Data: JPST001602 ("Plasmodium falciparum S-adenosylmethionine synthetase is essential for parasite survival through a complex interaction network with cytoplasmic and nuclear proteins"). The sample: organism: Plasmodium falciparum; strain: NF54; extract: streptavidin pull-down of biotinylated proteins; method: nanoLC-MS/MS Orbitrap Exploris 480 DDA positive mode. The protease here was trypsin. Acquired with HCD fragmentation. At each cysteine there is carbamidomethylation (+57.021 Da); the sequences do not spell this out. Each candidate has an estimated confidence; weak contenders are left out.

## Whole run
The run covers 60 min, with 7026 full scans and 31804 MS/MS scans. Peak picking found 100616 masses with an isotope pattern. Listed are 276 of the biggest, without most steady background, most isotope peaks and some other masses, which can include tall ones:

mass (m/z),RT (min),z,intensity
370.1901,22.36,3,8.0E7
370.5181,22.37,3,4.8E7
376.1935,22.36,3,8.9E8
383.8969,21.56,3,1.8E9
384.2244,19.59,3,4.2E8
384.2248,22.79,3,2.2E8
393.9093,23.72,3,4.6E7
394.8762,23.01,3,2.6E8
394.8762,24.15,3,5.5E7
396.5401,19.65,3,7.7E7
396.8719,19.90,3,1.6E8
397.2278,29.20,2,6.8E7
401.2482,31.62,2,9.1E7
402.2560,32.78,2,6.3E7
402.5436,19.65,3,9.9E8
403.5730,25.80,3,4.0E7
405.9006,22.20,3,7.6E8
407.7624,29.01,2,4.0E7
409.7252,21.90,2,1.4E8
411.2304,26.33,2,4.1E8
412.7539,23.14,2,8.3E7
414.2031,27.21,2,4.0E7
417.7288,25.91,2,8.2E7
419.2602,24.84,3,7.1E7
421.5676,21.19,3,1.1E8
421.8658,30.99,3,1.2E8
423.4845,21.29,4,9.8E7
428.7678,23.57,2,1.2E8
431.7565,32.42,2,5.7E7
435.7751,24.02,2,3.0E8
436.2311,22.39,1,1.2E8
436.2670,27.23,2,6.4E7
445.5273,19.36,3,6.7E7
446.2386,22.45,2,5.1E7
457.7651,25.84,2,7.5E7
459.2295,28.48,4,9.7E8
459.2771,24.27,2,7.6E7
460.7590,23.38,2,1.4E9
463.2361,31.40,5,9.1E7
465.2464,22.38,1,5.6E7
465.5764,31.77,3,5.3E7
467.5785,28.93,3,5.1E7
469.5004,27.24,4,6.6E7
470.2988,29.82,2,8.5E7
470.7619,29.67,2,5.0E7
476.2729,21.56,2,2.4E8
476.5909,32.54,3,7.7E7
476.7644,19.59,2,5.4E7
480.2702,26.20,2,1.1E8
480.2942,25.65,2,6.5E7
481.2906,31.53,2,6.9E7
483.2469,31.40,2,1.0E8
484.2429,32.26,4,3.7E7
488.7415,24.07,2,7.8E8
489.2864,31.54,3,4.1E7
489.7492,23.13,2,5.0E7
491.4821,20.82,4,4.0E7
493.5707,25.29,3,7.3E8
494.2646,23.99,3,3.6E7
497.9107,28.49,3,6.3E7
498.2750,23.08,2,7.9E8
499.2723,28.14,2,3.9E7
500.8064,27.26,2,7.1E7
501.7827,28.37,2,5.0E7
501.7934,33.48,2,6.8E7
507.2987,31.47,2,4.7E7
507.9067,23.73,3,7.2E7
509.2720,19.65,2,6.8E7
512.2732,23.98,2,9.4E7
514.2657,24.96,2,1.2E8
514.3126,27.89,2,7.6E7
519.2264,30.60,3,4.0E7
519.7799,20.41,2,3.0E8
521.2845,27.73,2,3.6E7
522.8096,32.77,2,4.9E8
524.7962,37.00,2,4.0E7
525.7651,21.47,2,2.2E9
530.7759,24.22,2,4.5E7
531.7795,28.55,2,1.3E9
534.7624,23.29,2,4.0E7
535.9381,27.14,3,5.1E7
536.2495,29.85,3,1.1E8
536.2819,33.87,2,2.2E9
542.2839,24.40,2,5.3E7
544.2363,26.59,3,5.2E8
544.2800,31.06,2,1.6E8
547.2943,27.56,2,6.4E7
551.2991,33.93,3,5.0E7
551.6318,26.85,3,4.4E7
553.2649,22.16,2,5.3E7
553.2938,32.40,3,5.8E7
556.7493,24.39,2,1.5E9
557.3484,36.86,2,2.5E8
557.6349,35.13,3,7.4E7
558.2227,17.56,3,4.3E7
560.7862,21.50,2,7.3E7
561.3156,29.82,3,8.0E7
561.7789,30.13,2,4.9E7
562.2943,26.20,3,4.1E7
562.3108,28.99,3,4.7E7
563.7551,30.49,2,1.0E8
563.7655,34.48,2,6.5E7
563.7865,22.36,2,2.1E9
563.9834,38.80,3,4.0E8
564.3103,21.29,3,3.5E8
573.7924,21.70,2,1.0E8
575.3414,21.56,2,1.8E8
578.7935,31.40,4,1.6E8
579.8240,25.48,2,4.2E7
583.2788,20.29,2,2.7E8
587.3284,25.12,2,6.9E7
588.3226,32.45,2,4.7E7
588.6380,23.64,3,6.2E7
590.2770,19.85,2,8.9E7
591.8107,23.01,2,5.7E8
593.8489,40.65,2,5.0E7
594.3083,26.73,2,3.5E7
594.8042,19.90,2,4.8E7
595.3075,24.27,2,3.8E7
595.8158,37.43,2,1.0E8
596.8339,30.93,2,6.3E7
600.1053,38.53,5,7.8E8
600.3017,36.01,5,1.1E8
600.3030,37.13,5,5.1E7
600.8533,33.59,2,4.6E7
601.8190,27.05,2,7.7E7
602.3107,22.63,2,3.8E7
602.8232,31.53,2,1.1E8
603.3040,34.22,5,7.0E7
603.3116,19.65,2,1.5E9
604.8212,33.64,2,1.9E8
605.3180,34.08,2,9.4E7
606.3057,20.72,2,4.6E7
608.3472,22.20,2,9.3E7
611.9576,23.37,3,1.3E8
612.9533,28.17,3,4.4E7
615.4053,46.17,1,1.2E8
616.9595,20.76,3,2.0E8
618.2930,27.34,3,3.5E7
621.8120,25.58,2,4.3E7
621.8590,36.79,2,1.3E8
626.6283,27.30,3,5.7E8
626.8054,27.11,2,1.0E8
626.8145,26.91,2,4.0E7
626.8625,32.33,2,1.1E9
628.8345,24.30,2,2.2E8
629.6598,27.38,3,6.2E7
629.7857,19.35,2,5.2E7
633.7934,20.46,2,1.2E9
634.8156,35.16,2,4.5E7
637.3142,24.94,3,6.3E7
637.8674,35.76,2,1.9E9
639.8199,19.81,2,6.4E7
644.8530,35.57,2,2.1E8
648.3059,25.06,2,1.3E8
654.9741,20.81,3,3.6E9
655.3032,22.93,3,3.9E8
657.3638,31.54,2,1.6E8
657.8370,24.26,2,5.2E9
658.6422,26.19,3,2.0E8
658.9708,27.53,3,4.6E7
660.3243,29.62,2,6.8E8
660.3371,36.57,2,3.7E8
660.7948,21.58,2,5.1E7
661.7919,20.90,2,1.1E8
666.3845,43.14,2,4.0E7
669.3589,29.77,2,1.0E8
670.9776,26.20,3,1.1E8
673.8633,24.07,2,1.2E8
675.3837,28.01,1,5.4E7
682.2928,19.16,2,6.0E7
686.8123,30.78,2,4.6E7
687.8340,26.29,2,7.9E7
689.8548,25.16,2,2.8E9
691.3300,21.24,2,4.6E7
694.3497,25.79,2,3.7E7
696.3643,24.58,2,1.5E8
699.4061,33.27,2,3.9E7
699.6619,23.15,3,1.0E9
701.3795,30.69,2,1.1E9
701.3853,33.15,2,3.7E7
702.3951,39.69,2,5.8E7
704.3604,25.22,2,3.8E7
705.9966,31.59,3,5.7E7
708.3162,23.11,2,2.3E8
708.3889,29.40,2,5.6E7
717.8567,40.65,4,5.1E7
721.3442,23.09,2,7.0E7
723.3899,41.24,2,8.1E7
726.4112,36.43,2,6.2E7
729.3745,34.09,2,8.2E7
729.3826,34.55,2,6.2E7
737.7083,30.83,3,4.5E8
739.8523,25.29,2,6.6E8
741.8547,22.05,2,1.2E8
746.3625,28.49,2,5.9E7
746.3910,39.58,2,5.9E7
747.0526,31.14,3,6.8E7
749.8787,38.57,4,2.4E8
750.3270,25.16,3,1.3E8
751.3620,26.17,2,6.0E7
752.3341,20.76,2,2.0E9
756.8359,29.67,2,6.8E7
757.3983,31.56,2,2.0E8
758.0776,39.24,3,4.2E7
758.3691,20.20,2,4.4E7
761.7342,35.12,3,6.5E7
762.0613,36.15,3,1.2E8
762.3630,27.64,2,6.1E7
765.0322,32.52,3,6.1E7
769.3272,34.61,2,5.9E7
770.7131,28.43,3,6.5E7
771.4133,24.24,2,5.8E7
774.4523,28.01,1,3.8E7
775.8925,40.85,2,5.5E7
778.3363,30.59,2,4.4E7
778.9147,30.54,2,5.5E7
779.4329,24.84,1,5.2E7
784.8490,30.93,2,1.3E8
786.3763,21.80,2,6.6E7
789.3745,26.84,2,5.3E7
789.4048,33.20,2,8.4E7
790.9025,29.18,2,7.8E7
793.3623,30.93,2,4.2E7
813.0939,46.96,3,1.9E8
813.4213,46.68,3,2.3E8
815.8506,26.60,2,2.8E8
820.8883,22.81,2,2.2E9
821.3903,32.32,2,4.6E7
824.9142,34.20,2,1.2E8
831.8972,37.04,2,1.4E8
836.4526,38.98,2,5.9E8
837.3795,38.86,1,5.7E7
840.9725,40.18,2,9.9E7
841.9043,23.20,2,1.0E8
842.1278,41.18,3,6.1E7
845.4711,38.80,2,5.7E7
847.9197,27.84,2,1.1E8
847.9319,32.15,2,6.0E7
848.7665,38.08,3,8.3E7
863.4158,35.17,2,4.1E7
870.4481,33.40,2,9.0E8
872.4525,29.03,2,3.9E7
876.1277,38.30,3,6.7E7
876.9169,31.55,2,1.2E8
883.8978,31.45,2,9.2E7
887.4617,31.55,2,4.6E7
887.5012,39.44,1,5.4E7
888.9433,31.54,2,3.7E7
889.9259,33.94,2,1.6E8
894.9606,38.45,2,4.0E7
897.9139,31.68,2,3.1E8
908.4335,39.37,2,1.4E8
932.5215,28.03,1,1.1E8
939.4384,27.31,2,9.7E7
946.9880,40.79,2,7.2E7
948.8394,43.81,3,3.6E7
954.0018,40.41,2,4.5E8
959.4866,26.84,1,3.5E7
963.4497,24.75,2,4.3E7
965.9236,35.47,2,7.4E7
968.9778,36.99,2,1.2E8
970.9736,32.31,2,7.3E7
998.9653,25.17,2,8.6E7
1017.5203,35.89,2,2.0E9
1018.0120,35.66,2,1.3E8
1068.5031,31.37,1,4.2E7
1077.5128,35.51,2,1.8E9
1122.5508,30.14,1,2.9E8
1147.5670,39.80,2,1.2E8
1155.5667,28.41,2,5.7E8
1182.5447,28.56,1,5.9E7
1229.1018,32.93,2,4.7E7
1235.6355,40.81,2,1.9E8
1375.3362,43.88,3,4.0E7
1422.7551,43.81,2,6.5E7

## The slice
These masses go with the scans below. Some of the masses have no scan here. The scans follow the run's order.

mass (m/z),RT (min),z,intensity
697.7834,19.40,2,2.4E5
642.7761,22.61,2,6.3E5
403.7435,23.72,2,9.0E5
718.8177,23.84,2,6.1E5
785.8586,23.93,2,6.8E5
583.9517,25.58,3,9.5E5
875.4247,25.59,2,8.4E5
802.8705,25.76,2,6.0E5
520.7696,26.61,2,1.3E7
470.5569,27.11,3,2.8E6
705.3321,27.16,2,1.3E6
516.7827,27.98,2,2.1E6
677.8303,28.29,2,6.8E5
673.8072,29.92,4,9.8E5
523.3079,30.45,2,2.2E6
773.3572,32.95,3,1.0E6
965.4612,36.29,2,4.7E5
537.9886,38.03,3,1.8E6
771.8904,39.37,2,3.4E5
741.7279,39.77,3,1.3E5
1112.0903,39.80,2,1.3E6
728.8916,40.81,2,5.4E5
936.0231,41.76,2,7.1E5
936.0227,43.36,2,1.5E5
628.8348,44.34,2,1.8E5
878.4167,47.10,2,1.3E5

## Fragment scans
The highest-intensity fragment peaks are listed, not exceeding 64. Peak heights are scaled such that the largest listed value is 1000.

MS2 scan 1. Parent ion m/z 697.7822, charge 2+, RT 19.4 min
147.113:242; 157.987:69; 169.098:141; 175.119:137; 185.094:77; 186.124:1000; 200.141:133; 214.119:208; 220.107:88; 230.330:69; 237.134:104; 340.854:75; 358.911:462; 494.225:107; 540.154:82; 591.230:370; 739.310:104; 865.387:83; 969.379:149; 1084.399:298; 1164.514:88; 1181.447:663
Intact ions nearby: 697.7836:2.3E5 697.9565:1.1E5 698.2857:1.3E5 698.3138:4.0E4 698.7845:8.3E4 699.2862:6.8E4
Peak labels: 147.113 [y1], 186.124 [a2], 214.119 [b2], 494.225 [y4], 591.230 [y10++], 739.310 [y6], 969.379 [y8], 1084.399 [y9], 1181.447 [y10]
Hits:
1. NVPDDDNMMSEK | high, 99%

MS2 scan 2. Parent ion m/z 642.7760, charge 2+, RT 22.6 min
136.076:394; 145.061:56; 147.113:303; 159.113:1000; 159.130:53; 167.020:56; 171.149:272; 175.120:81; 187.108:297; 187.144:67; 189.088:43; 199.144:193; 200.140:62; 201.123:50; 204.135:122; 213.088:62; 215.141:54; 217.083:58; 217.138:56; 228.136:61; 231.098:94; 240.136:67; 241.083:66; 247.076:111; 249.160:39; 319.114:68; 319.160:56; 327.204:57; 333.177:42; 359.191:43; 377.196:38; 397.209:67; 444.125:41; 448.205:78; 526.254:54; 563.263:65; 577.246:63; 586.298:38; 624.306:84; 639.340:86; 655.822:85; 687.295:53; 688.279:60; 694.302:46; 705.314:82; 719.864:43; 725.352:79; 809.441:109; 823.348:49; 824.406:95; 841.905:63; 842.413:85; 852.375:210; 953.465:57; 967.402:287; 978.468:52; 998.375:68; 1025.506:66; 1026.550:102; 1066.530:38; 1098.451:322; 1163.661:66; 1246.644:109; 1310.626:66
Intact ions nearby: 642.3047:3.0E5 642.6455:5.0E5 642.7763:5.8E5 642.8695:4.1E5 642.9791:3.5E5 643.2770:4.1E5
Peak labels: 147.113 [y1], 159.113 [a2], 187.108 [b2], 204.135 [y2], 247.076 [int MD], 319.160 [y3], 448.205 [y4], 577.246 [y5], 687.295 [y6-H2O], 688.279 [y6-NH3], 852.375 [y7], 967.402 [y8], 1098.451 [y9]
Hits:
1. SVMDFQEEDGK | high, 99%
Apparently also in the isolation window: SGVDEKPM[+15.9949]IEVTYQGEK (3+, m/z 642.64): 145.061 [b2], 333.177 [y3], 725.352 [y6], 953.465 [y8], 1310.626 [y11]

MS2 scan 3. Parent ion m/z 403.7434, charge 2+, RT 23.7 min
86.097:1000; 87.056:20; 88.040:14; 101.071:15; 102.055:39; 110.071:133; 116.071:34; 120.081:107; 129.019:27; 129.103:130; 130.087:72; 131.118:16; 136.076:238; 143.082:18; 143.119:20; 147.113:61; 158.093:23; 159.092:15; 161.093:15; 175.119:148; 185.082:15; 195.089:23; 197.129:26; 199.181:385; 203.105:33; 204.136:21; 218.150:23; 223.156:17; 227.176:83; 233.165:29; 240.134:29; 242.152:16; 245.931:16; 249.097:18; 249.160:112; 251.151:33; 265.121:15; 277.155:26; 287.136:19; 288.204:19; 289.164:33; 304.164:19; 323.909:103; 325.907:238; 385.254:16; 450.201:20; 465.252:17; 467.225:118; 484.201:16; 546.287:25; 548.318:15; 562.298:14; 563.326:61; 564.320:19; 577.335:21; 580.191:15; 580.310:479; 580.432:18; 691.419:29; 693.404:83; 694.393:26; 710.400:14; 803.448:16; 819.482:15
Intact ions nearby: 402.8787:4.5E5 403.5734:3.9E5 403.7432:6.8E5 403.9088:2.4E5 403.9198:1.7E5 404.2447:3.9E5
Peak labels: 86.097 [Imm-L/I], 87.056 [Imm-N], 120.081 [Imm-F], 129.103 [y1-H2O], 130.087 [y1-NH3], 147.113 [y1], 199.181 [a2], 218.150 [y2], 227.176 [b2], 562.298 [y5-H2O], 580.310 [y5]
Hits:
1. LLNTFAK | very low, 25%
2. anything else | medium, 75%

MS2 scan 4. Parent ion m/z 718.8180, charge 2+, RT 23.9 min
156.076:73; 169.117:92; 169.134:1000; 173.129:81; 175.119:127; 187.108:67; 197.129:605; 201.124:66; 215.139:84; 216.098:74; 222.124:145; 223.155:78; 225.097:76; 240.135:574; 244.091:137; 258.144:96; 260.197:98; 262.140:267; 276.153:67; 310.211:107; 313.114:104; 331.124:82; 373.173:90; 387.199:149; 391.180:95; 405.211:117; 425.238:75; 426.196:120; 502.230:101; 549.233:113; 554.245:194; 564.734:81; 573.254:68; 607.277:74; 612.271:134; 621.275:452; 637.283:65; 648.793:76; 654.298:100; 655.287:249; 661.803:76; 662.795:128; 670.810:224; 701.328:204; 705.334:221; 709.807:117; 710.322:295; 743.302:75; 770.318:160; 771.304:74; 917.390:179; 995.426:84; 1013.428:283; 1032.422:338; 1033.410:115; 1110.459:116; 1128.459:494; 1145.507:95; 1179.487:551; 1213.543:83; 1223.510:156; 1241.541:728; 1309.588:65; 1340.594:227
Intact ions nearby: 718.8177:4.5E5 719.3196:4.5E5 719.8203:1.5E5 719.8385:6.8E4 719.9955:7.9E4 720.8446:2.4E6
Peak labels: 240.135 [b2-H2O], 258.144 [b2], 262.140 [y2], 373.173 [y3-H2O], 387.199 [b3-H2O], 391.180 [y3], 405.211 [b3], 502.230 [b4-H2O], 554.245 [y4], 637.283 [y5-H2O], 654.298 [y10++], 655.287 [y5], 709.807 [parent-H2O++], 770.318 [y6], 917.390 [y7], 1032.422 [y8], 1179.487 [y9]
Hits:
1. EKFDFDTYEDK | high, 99%

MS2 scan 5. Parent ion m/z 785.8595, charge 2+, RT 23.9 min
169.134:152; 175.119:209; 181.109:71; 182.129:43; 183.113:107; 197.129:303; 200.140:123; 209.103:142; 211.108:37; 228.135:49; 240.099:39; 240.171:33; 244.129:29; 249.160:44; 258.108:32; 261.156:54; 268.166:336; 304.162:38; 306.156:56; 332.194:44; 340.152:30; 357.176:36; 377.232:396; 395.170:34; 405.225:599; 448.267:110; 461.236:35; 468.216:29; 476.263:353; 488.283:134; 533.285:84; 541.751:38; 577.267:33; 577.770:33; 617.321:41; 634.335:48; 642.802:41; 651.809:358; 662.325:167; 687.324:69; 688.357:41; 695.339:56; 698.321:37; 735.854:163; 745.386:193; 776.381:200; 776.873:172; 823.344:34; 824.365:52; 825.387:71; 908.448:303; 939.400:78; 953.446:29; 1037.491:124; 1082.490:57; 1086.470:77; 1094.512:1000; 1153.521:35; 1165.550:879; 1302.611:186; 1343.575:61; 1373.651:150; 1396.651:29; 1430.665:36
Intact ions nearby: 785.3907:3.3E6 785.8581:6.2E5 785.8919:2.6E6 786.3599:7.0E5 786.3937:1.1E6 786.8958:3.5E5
Peak labels: 200.140 [a2], 211.108 [b2-NH3], 228.135 [b2], 244.129 [y2-NH3], 261.156 [y2], 332.194 [y3], 340.152 [b3-NH3], 357.176 [b3], 461.236 [y4], 468.216 [b4-NH3], 695.339 [y6], 824.365 [y7], 939.400 [y8], 1086.470 [y9], 1343.575 [y11]
Hits:
1. QVEQFDESFEANK | fairly high, 90%

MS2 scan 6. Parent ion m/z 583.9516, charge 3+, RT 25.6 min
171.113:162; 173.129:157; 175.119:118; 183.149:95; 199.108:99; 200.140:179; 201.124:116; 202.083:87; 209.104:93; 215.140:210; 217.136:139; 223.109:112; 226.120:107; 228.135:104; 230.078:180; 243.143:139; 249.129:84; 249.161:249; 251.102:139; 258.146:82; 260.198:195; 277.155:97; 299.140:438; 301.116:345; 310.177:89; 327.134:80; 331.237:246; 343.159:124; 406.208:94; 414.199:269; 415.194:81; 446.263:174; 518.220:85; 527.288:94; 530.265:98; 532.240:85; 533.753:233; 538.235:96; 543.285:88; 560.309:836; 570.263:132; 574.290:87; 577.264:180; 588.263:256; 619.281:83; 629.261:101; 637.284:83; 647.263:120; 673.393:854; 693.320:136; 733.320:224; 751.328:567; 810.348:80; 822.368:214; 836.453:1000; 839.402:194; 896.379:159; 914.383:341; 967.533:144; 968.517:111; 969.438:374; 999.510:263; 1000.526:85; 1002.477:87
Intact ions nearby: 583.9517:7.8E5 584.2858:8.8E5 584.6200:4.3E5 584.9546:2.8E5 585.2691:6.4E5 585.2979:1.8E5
Peak labels: 200.140 [int IN-CO], 202.083 [int ND-CO], 223.109 [int SY-CO], 226.120 [b2-NH3], 228.135 [int IN], 230.078 [int ND], 243.143 [b2], 249.161 [int YI-CO], 251.102 [int SY], 258.146 [int KE], 260.198 [y2], 277.155 [int YI], 299.140 [int YY-CO], 301.116 [int NDA], 327.134 [int YY], 331.237 [y3], 414.199 [int INDA], 446.263 [y4], 543.285 [y5-NH3], 560.309 [y5], 570.263 [b5-H2O], 588.263 [b5], 673.393 [y6], 733.320 [b6-H2O], 751.328 [b6], 836.453 [y7], 896.379 [b7-H2O], 914.383 [b7], 999.510 [y8]
Hits:
1. NKEESYYYINDAIK | high, 99%

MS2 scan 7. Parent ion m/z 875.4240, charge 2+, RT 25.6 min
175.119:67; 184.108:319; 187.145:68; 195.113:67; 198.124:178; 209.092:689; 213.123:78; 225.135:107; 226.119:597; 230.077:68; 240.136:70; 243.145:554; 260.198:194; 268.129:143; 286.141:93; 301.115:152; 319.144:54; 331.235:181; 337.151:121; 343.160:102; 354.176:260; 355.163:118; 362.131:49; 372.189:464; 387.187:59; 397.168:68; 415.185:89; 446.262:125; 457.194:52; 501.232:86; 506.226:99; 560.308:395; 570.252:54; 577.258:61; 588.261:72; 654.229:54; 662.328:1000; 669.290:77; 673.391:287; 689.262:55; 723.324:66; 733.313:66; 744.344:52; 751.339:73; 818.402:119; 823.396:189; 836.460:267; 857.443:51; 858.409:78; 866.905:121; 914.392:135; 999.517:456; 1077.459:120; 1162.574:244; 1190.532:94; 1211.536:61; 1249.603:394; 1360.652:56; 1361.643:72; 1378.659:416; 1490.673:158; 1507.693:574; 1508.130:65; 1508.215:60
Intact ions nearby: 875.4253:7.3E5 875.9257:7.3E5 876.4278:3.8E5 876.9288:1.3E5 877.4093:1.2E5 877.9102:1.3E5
The same neutral mass as scan 6, at another charge and at about the same time. Recurring here: that scan's b7, y2, y3, y4, y5, y6, y7 and y8.
Peak labels: 225.135 [b2-H2O], 226.119 [b2-NH3], 230.077 [int ND], 243.145 [b2], 260.198 [y2], 301.115 [int NDA], 331.235 [y3], 343.160 [int IND], 354.176 [b3-H2O], 355.163 [b3-NH3], 372.189 [b3], 387.187 [int KEE], 446.262 [y4], 501.232 [b4], 506.226 [int YIND], 560.308 [y5], 570.252 [b5-H2O], 588.261 [b5], 673.391 [y6], 733.313 [b6-H2O], 751.339 [b6], 818.402 [y13++], 836.460 [y7], 866.905 [parent-NH3++], 914.392 [b7], 999.517 [y8], 1077.459 [b8], 1162.574 [y9], 1190.532 [b9], 1249.603 [y10], 1360.652 [y11-H2O], 1361.643 [y11-NH3], 1378.659 [y11], 1490.673 [b12], 1507.693 [y12]
Hits:
1. NKEESYYYINDAIK | high, 99%

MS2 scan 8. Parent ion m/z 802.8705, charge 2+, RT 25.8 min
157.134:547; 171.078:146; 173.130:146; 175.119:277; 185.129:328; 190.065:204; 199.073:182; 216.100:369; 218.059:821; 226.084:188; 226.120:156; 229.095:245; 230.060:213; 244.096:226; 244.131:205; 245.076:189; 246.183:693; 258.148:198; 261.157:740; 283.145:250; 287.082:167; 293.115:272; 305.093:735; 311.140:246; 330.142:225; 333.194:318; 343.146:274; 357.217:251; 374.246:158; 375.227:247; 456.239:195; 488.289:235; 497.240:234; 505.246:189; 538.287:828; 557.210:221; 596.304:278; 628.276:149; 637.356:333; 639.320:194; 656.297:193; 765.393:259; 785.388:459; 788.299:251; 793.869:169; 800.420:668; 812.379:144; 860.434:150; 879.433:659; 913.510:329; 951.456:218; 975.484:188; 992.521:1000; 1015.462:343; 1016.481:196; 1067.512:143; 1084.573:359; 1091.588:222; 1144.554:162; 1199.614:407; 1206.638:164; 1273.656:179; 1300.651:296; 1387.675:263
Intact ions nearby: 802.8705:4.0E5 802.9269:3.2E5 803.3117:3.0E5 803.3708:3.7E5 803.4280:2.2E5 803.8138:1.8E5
Peak labels: 190.065 [a2], 218.059 [b2], 246.183 [y2], 287.082 [b3-H2O], 305.093 [b3], 357.217 [y3-H2O], 375.227 [y3], 538.287 [y4], 637.356 [y5], 788.299 [b8-NH3], 793.869 [parent-H2O++], 800.420 [y6], 913.510 [y7], 1084.573 [y9], 1199.614 [y10], 1300.651 [y11], 1387.675 [y12]
Hits:
1. CGSTDGNIYVYEVK | high, 99%

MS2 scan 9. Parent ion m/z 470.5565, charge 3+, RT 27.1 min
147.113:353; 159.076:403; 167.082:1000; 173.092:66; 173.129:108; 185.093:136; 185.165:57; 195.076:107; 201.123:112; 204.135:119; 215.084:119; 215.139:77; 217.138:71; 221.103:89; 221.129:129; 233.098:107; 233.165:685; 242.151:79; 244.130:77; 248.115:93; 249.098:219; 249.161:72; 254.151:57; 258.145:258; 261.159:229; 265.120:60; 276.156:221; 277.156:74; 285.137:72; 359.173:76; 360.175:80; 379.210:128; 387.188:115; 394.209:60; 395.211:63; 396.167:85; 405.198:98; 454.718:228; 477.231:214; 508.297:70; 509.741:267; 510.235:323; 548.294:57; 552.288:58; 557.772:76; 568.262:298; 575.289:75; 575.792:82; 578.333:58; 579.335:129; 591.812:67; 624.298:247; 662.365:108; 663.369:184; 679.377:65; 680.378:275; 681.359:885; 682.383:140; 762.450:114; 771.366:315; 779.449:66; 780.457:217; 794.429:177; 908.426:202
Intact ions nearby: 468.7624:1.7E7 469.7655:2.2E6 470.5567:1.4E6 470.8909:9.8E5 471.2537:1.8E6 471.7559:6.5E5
Peak labels: 147.113 [y1], 233.098 [a2], 258.145 [y2-H2O], 276.156 [y2], 379.210 [int LQH], 454.718 [y7++], 477.231 [y4], 509.741 [y8-H2O++], 510.235 [y8-NH3++], 575.289 [y9++], 575.792 [y9++ isotope], 624.298 [y5], 771.366 [y6], 908.426 [y7]
Hits:
1. EMLQHFFSNEK | high, 99%

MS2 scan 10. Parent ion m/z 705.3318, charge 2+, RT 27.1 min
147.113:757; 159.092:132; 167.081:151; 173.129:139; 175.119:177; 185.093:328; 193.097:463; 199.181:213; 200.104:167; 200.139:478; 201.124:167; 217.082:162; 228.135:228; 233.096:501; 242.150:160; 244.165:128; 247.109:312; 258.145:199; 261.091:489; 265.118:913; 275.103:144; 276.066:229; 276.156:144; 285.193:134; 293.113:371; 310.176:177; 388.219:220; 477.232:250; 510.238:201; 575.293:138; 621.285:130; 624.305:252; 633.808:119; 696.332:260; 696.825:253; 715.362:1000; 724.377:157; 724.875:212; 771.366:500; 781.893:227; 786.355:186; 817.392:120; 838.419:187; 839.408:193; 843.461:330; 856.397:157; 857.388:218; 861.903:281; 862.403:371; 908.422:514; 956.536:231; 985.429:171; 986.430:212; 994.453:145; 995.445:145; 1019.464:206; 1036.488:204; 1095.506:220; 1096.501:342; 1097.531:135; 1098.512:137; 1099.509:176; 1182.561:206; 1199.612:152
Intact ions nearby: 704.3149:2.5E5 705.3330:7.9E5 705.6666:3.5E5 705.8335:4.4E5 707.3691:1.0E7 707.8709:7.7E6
Same neutral mass as scan 9, in a different charge state and at about the same time. Shared peaks include that scan's y1, y2, y4, y5, y6, y7 and y9++.
Peak labels: 147.113 [y1], 233.096 [a2], 258.145 [y2-H2O], 261.091 [b2], 276.156 [y2], 477.232 [y4], 510.238 [y8-NH3++], 575.293 [y9++], 621.285 [b5-H2O], 624.305 [y5], 696.332 [parent-H2O++], 696.825 [parent-NH3++], 771.366 [y6], 786.355 [b6], 908.422 [y7], 1019.464 [y8-NH3], 1036.488 [y8]
Hits:
1. EMLQHFFSNEK | high, 99%

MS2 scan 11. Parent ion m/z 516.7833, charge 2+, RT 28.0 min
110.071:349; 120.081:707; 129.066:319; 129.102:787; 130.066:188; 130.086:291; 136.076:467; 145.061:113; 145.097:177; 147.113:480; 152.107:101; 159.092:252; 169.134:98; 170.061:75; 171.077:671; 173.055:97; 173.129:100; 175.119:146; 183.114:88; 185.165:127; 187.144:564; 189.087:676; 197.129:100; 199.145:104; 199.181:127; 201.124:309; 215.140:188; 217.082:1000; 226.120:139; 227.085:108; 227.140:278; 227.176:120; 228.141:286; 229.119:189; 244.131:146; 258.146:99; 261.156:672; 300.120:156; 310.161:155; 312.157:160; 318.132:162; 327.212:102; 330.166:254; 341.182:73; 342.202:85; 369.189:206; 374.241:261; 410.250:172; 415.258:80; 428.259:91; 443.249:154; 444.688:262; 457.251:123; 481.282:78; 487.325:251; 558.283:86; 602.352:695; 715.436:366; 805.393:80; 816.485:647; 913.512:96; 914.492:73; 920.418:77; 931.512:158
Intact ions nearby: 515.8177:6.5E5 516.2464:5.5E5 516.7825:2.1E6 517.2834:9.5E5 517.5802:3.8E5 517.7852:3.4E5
Peak labels: 129.102 [y1-H2O], 130.086 [y1-NH3], 147.113 [y1], 189.087 [a2], 217.082 [b2], 244.131 [y2-NH3], 261.156 [y2], 300.120 [b3-H2O], 312.157 [int DTL-H2O], 318.132 [b3], 330.166 [int DTL], 342.202 [int LDL], 374.241 [y3], 443.249 [int TLDL], 457.251 [y8-H2O++], 487.325 [y4], 602.352 [y5], 715.436 [y6], 816.485 [y7], 914.492 [y8-NH3], 931.512 [y8]
Hits:
1. TDTLDLLNK | high, 99%

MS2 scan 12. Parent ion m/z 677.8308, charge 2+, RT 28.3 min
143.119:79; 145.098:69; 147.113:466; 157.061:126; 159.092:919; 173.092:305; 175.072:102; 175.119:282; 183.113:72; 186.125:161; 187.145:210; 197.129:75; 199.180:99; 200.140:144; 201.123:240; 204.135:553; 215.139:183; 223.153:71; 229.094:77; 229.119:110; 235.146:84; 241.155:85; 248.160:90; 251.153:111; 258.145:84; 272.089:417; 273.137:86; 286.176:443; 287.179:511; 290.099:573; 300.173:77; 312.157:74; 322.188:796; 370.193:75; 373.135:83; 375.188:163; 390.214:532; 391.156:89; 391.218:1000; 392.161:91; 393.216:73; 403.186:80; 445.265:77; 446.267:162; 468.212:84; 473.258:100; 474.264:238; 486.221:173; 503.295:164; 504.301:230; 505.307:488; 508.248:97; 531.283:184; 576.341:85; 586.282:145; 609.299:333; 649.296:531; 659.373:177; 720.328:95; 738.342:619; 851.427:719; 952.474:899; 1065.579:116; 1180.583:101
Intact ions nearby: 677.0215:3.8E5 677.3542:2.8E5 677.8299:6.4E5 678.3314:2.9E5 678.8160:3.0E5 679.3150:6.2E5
Peak labels: 157.061 [b2-H2O], 175.072 [b2], 175.119 [y1], 272.089 [b3-H2O], 290.099 [b3], 322.188 [y2], 375.188 [a4], 403.186 [b4], 486.221 [b5-H2O], 508.248 [y4], 609.299 [y5], 720.328 [y6-H2O], 738.342 [y6], 851.427 [y7], 952.474 [y8], 1180.583 [y10]
Hits:
1. SSDLTIETADFR | high, 99%

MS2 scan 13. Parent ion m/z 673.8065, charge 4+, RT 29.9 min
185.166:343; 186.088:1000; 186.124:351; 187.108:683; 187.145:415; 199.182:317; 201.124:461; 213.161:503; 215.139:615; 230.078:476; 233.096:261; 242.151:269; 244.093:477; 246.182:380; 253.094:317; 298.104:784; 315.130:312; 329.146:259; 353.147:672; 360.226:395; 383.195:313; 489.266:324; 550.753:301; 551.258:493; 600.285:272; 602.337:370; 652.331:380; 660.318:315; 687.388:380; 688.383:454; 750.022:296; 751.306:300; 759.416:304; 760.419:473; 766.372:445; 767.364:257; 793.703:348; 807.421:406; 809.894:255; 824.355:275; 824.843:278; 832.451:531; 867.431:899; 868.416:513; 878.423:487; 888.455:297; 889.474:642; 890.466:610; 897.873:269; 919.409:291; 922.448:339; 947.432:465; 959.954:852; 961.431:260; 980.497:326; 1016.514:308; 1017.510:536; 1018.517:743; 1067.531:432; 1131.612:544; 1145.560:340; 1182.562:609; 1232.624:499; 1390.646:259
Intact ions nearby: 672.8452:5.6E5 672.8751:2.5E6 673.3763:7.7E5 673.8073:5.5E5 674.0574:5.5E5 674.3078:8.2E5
Peak labels: 186.088 [b2], 246.182 [y2], 298.104 [b3-NH3], 315.130 [b3], 329.146 [int DNV], 360.226 [y3], 489.266 [y4], 652.331 [y5], 660.318 [y11++], 766.372 [y6], 809.894 [y14++], 867.431 [y7], 878.423 [y15++], 959.954 [y16++], 980.497 [y8], 1067.531 [y9], 1182.562 [y10], 1390.646 [y12]
Hits:
1. ANEMDNVYHDIAHDSLTNYENVK | high, 99%

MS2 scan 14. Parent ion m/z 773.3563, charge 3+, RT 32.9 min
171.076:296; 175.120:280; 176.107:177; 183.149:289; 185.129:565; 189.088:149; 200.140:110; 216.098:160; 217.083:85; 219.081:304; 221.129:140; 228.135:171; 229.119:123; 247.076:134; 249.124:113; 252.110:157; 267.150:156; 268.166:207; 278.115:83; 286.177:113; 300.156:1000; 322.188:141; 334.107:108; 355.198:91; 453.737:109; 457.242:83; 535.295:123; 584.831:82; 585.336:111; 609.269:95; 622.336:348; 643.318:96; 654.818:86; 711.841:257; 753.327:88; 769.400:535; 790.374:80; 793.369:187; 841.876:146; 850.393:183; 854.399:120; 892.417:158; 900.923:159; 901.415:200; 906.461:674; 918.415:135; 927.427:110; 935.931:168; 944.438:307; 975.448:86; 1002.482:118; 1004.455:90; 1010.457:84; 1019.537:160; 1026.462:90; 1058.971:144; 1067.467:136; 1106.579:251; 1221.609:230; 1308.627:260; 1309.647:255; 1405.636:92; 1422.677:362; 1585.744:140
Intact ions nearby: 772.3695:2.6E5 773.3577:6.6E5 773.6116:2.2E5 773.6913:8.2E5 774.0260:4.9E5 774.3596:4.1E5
Peak labels: 171.076 [int ST-H2O], 175.120 [y1], 185.129 [b2], 189.088 [int ST], 216.098 [int TN], 219.081 [int MS], 229.119 [int ID], 247.076 [int DM], 278.115 [int NY], 300.156 [b3], 322.188 [y2], 334.107 [int DMS], 453.737 [y7++], 535.295 [y4], 622.336 [y5], 654.818 [y11++], 711.841 [y12++], 769.400 [y6], 793.369 [y13++], 841.876 [y14-NH3++], 850.393 [y14++], 892.417 [y15-NH3++], 900.923 [y15++], 906.461 [y7], 935.931 [y16-NH3++], 944.438 [y16++], 1019.537 [y8], 1058.971 [y18-NH3++], 1067.467 [y18++], 1106.579 [y9], 1221.609 [y10], 1308.627 [y11], 1405.636 [y12-NH3], 1422.677 [y12], 1585.744 [y13]
Hits:
1. AIDMSTNYNSDSLHFSNVFR | high, 99%

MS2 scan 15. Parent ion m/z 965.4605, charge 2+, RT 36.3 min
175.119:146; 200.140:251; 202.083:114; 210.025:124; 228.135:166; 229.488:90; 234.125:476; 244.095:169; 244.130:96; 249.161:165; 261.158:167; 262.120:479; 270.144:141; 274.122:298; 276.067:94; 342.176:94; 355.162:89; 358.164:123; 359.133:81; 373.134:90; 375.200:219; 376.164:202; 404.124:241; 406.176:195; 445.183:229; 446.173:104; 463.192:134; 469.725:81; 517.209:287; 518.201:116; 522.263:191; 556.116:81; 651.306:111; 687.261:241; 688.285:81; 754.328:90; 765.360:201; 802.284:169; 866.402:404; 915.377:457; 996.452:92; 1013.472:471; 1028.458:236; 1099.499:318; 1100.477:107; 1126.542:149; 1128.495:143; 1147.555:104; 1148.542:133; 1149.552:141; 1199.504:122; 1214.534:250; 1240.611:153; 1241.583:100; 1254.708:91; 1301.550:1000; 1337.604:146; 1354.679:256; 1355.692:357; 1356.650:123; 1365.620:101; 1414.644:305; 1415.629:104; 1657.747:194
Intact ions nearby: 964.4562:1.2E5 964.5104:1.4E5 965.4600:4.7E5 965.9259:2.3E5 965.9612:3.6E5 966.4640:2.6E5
Peak labels: 234.125 [a2], 244.130 [y2-NH3], 261.158 [y2], 262.120 [b2], 342.176 [int INN], 359.133 [b3-NH3], 375.200 [y3], 376.164 [b3], 445.183 [b4-H2O], 446.173 [b4-NH3], 463.192 [b4], 522.263 [y4], 651.306 [y5], 765.360 [y6], 866.402 [y7], 996.452 [y8-NH3], 1013.472 [y8], 1126.542 [y9], 1147.555 [b10-H2O], 1148.542 [b10-NH3], 1149.552 [b10-NH3 isotope], 1240.611 [y10], 1337.604 [y11-NH3]
Hits:
1. NFNSINNLFTNEFNNK | high, 99%

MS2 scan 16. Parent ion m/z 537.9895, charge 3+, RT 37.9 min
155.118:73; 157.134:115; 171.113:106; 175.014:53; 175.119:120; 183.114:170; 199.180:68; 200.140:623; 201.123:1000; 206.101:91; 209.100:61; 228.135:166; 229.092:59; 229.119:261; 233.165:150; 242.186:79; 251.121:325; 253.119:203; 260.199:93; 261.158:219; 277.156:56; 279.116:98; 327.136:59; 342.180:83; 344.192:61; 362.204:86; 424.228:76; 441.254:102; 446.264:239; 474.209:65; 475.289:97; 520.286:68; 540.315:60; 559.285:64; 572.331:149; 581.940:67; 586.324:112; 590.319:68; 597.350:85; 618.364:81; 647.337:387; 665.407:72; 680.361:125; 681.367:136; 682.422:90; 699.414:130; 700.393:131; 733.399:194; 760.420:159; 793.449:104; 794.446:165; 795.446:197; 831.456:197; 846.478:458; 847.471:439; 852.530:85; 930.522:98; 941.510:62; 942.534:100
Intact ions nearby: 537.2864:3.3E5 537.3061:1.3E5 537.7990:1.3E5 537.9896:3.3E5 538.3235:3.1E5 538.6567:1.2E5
Peak labels: 242.186 [b2], 261.158 [y2], 344.192 [y3-H2O], 362.204 [y3], 475.289 [y4], 590.319 [y5], 647.337 [y6], 665.407 [b6-NH3], 682.422 [b6], 760.420 [y7], 831.456 [y8], 852.530 [b8], 930.522 [y9]
Hits:
1. LKPPFVVALGDLTNK | high, 99%

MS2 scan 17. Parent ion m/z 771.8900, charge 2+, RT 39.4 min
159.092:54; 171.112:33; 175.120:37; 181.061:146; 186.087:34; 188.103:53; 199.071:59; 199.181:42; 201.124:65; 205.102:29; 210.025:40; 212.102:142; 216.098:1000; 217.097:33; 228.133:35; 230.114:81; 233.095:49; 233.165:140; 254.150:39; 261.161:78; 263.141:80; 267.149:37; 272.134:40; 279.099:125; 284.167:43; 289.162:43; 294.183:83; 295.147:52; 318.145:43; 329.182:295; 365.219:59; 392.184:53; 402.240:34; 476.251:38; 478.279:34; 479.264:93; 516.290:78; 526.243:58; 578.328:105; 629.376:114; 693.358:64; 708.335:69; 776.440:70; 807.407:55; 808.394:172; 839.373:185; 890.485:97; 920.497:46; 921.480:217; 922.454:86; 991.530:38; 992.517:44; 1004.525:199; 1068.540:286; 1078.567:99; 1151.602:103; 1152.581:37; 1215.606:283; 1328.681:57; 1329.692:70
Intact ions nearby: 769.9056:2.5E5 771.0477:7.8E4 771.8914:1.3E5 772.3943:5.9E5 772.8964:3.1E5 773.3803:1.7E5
Peak labels: 175.120 [y1], 272.134 [y2-NH3], 279.099 [b2], 289.162 [y2], 392.184 [b3], 402.240 [y3], 516.290 [y4], 629.376 [y5], 776.440 [y6], 890.485 [y7], 1004.525 [y8], 1151.602 [y9]
Hits:
1. YDLFNNFININR | high, 99%

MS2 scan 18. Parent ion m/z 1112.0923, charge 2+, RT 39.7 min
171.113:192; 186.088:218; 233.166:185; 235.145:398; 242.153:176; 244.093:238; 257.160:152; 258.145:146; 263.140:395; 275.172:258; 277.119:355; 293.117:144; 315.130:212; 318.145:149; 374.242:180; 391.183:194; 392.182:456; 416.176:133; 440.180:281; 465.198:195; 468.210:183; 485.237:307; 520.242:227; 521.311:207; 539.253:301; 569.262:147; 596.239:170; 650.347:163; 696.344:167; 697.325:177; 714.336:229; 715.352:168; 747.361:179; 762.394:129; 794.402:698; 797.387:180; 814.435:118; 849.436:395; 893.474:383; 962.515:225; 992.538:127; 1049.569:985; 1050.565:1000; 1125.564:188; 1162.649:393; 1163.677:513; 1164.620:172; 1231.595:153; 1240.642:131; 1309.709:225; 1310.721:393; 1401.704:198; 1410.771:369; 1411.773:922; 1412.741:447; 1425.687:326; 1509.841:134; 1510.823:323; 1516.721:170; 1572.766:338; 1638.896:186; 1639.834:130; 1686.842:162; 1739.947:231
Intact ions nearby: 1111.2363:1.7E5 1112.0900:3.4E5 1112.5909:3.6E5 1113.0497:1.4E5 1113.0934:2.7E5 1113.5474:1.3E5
Peak labels: 171.113 [b2], 186.088 [int AN], 242.153 [b3], 244.093 [int NE], 257.160 [y2-H2O], 258.145 [y2-NH3], 275.172 [y2], 277.119 [int EF], 315.130 [int ANE], 374.242 [y3], 416.176 [int ANET], 468.210 [b5-NH3], 485.237 [b5], 521.311 [y4], 569.262 [b6-NH3], 650.347 [y5], 696.344 [b7-H2O], 697.325 [b7-NH3], 714.336 [b7], 794.402 [y7], 893.474 [y8], 992.538 [y9], 1049.569 [y10], 1050.565 [y10 isotope], 1162.649 [y11], 1309.709 [y12], 1410.771 [y13], 1411.773 [b14-H2O], 1412.741 [b14-NH3], 1509.841 [y14]
Hits:
1. AVANETQVTFIGVVGSEFVQK | high, 99%
Apparently also in the isolation window: VYEFIFGENYISSGGLEATK (2+, m/z 1112.54): 263.140 [b2], 392.182 [b3], 539.253 [b4], 849.436 [y9], 962.515 [y10], 1425.687 [y14], 1572.766 [y15]

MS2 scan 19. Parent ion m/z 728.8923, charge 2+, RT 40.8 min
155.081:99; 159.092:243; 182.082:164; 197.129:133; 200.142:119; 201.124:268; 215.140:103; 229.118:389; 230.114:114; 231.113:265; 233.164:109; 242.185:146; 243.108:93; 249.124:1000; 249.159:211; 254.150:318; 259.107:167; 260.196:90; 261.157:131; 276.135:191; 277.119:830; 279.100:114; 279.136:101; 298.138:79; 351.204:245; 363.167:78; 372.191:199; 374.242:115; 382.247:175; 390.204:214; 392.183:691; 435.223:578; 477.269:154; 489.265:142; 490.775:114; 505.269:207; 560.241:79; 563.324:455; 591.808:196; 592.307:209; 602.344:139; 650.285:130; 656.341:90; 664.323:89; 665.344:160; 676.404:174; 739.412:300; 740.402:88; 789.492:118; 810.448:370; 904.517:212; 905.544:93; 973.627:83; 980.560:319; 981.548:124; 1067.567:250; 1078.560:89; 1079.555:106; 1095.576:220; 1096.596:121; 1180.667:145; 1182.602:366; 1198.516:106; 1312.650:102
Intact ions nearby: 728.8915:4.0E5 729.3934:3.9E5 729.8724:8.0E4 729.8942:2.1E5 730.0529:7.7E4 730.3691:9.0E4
Peak labels: 182.082 [y1], 249.124 [a2], 254.150 [int PGV], 259.107 [b2-H2O], 277.119 [b2], 372.191 [b3-H2O], 382.247 [int KPGV], 390.204 [b3], 392.183 [int LYD], 435.223 [y4], 505.269 [int LYDL], 563.324 [y5], 650.285 [b5-H2O], 676.404 [y6], 789.492 [y7], 904.517 [y8], 1067.567 [y9], 1180.667 [y10]
Hits:
1. EFLYDLIKPGVY | high, 99%

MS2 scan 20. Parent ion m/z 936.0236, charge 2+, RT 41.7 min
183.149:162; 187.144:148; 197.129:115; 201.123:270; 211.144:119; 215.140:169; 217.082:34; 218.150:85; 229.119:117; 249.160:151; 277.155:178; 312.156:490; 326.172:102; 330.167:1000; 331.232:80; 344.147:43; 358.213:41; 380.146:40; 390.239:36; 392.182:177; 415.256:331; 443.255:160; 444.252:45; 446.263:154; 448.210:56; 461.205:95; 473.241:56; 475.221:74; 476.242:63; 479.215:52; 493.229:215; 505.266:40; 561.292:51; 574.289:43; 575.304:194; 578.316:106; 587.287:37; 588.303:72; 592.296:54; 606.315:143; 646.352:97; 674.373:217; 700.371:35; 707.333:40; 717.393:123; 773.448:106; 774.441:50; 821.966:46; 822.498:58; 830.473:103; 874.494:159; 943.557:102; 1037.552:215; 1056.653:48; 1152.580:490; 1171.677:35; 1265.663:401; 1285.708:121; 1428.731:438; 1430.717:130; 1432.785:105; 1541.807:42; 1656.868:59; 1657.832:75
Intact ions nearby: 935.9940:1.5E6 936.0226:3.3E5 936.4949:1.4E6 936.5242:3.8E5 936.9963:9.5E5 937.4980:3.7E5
Peak labels: 201.123 [a2], 229.119 [b2], 326.172 [b3], 358.213 [int PLF], 473.241 [int DPLF], 476.242 [y4], 587.287 [int PLFNN[+0.9840]], 646.352 [y6], 700.371 [b6], 717.393 [y7], 773.448 [y14++], 821.966 [y15++], 830.473 [y8], 943.557 [y9], 1056.653 [y10], 1171.677 [y11], 1265.663 [b12-NH3], 1285.708 [y12], 1432.785 [y13]
Hits:
1. IDPLFNN[+0.9840]IIIAGINSQK | fairly high, 95%

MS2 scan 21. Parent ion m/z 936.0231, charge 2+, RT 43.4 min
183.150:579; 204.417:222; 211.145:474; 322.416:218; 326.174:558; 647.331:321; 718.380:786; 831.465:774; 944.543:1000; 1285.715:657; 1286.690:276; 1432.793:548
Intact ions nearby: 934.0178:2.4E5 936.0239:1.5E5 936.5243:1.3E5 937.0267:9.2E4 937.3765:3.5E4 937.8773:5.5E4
The same precursor as scan 20, but 2 min later. A modification may sit on another residue here, which would move the fragments between the two sites. Shared peaks include that scan's b3, y12 and y13.
Peak labels: 183.150 [int PL-CO], 211.145 [int PL], 326.174 [b3], 718.380 [y7], 831.465 [y8], 944.543 [y9], 1285.715 [y12], 1432.793 [y13]
Hits:
1. IDPLFNNIIIAGIN[+0.9840]SQK | medium, 65%
2. IDPLFNNIIIAGINSQ[+0.9840]K | very low, 15%
3. anything else | very low, 20%

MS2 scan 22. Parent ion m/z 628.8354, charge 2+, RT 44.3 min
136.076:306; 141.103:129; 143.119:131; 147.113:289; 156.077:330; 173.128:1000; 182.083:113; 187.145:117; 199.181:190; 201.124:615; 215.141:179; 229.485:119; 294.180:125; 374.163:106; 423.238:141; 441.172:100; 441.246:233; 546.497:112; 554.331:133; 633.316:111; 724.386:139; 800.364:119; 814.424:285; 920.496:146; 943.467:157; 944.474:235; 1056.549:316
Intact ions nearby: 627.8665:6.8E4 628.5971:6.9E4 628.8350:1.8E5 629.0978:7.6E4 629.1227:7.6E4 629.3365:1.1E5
Peak labels: 147.113 [y1], 173.128 [a2], 201.124 [b2], 294.180 [y2], 423.238 [y3-H2O], 441.246 [y3], 554.331 [y4], 814.424 [y6], 943.467 [y7], 1056.549 [y8]
Hits:
1. SLLEEMIFFK | high, 99%

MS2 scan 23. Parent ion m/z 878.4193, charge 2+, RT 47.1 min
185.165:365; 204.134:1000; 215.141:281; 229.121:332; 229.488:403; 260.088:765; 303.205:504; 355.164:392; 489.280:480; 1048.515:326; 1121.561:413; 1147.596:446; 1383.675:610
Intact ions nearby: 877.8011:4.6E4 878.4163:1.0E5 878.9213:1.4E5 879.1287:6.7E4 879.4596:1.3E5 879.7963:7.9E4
Peak labels: 204.134 [y2], 229.121 [int ID], 260.088 [b3], 303.205 [y3], 355.164 [b4-H2O], 489.280 [y4], 1121.561 [y9], 1383.675 [y11]
Hits:
1. DGSIDFEDFLQWVGK | fairly high, 90%

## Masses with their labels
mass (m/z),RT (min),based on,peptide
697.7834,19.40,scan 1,NVPDDDNMMSEK
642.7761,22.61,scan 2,SVMDFQEEDGK
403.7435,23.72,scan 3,LLNTFAK (only a guess)
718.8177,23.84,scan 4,EKFDFDTYEDK
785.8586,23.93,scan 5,QVEQFDESFEANK
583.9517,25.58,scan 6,NKEESYYYINDAIK
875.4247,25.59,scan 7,NKEESYYYINDAIK
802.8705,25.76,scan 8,CGSTDGNIYVYEVK
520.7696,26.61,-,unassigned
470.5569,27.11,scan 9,EMLQHFFSNEK
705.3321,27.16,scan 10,EMLQHFFSNEK
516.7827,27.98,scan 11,TDTLDLLNK
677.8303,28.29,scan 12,SSDLTIETADFR
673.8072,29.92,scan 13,ANEMDNVYHDIAHDSLTNYENVK
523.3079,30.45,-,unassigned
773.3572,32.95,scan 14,AIDMSTNYNSDSLHFSNVFR
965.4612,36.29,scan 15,NFNSINNLFTNEFNNK
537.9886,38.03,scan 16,LKPPFVVALGDLTNK
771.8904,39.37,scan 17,YDLFNNFININR
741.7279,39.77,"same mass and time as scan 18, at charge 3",AVANETQVTFIGVVGSEFVQK
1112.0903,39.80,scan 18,AVANETQVTFIGVVGSEFVQK
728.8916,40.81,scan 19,EFLYDLIKPGVY
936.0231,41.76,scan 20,IDPLFNN[+0.9840]IIIAGINSQK
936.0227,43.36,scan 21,IDPLFNNIIIAGIN[+0.9840]SQK (uncertain)
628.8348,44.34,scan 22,SLLEEMIFFK
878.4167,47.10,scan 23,DGSIDFEDFLQWVGK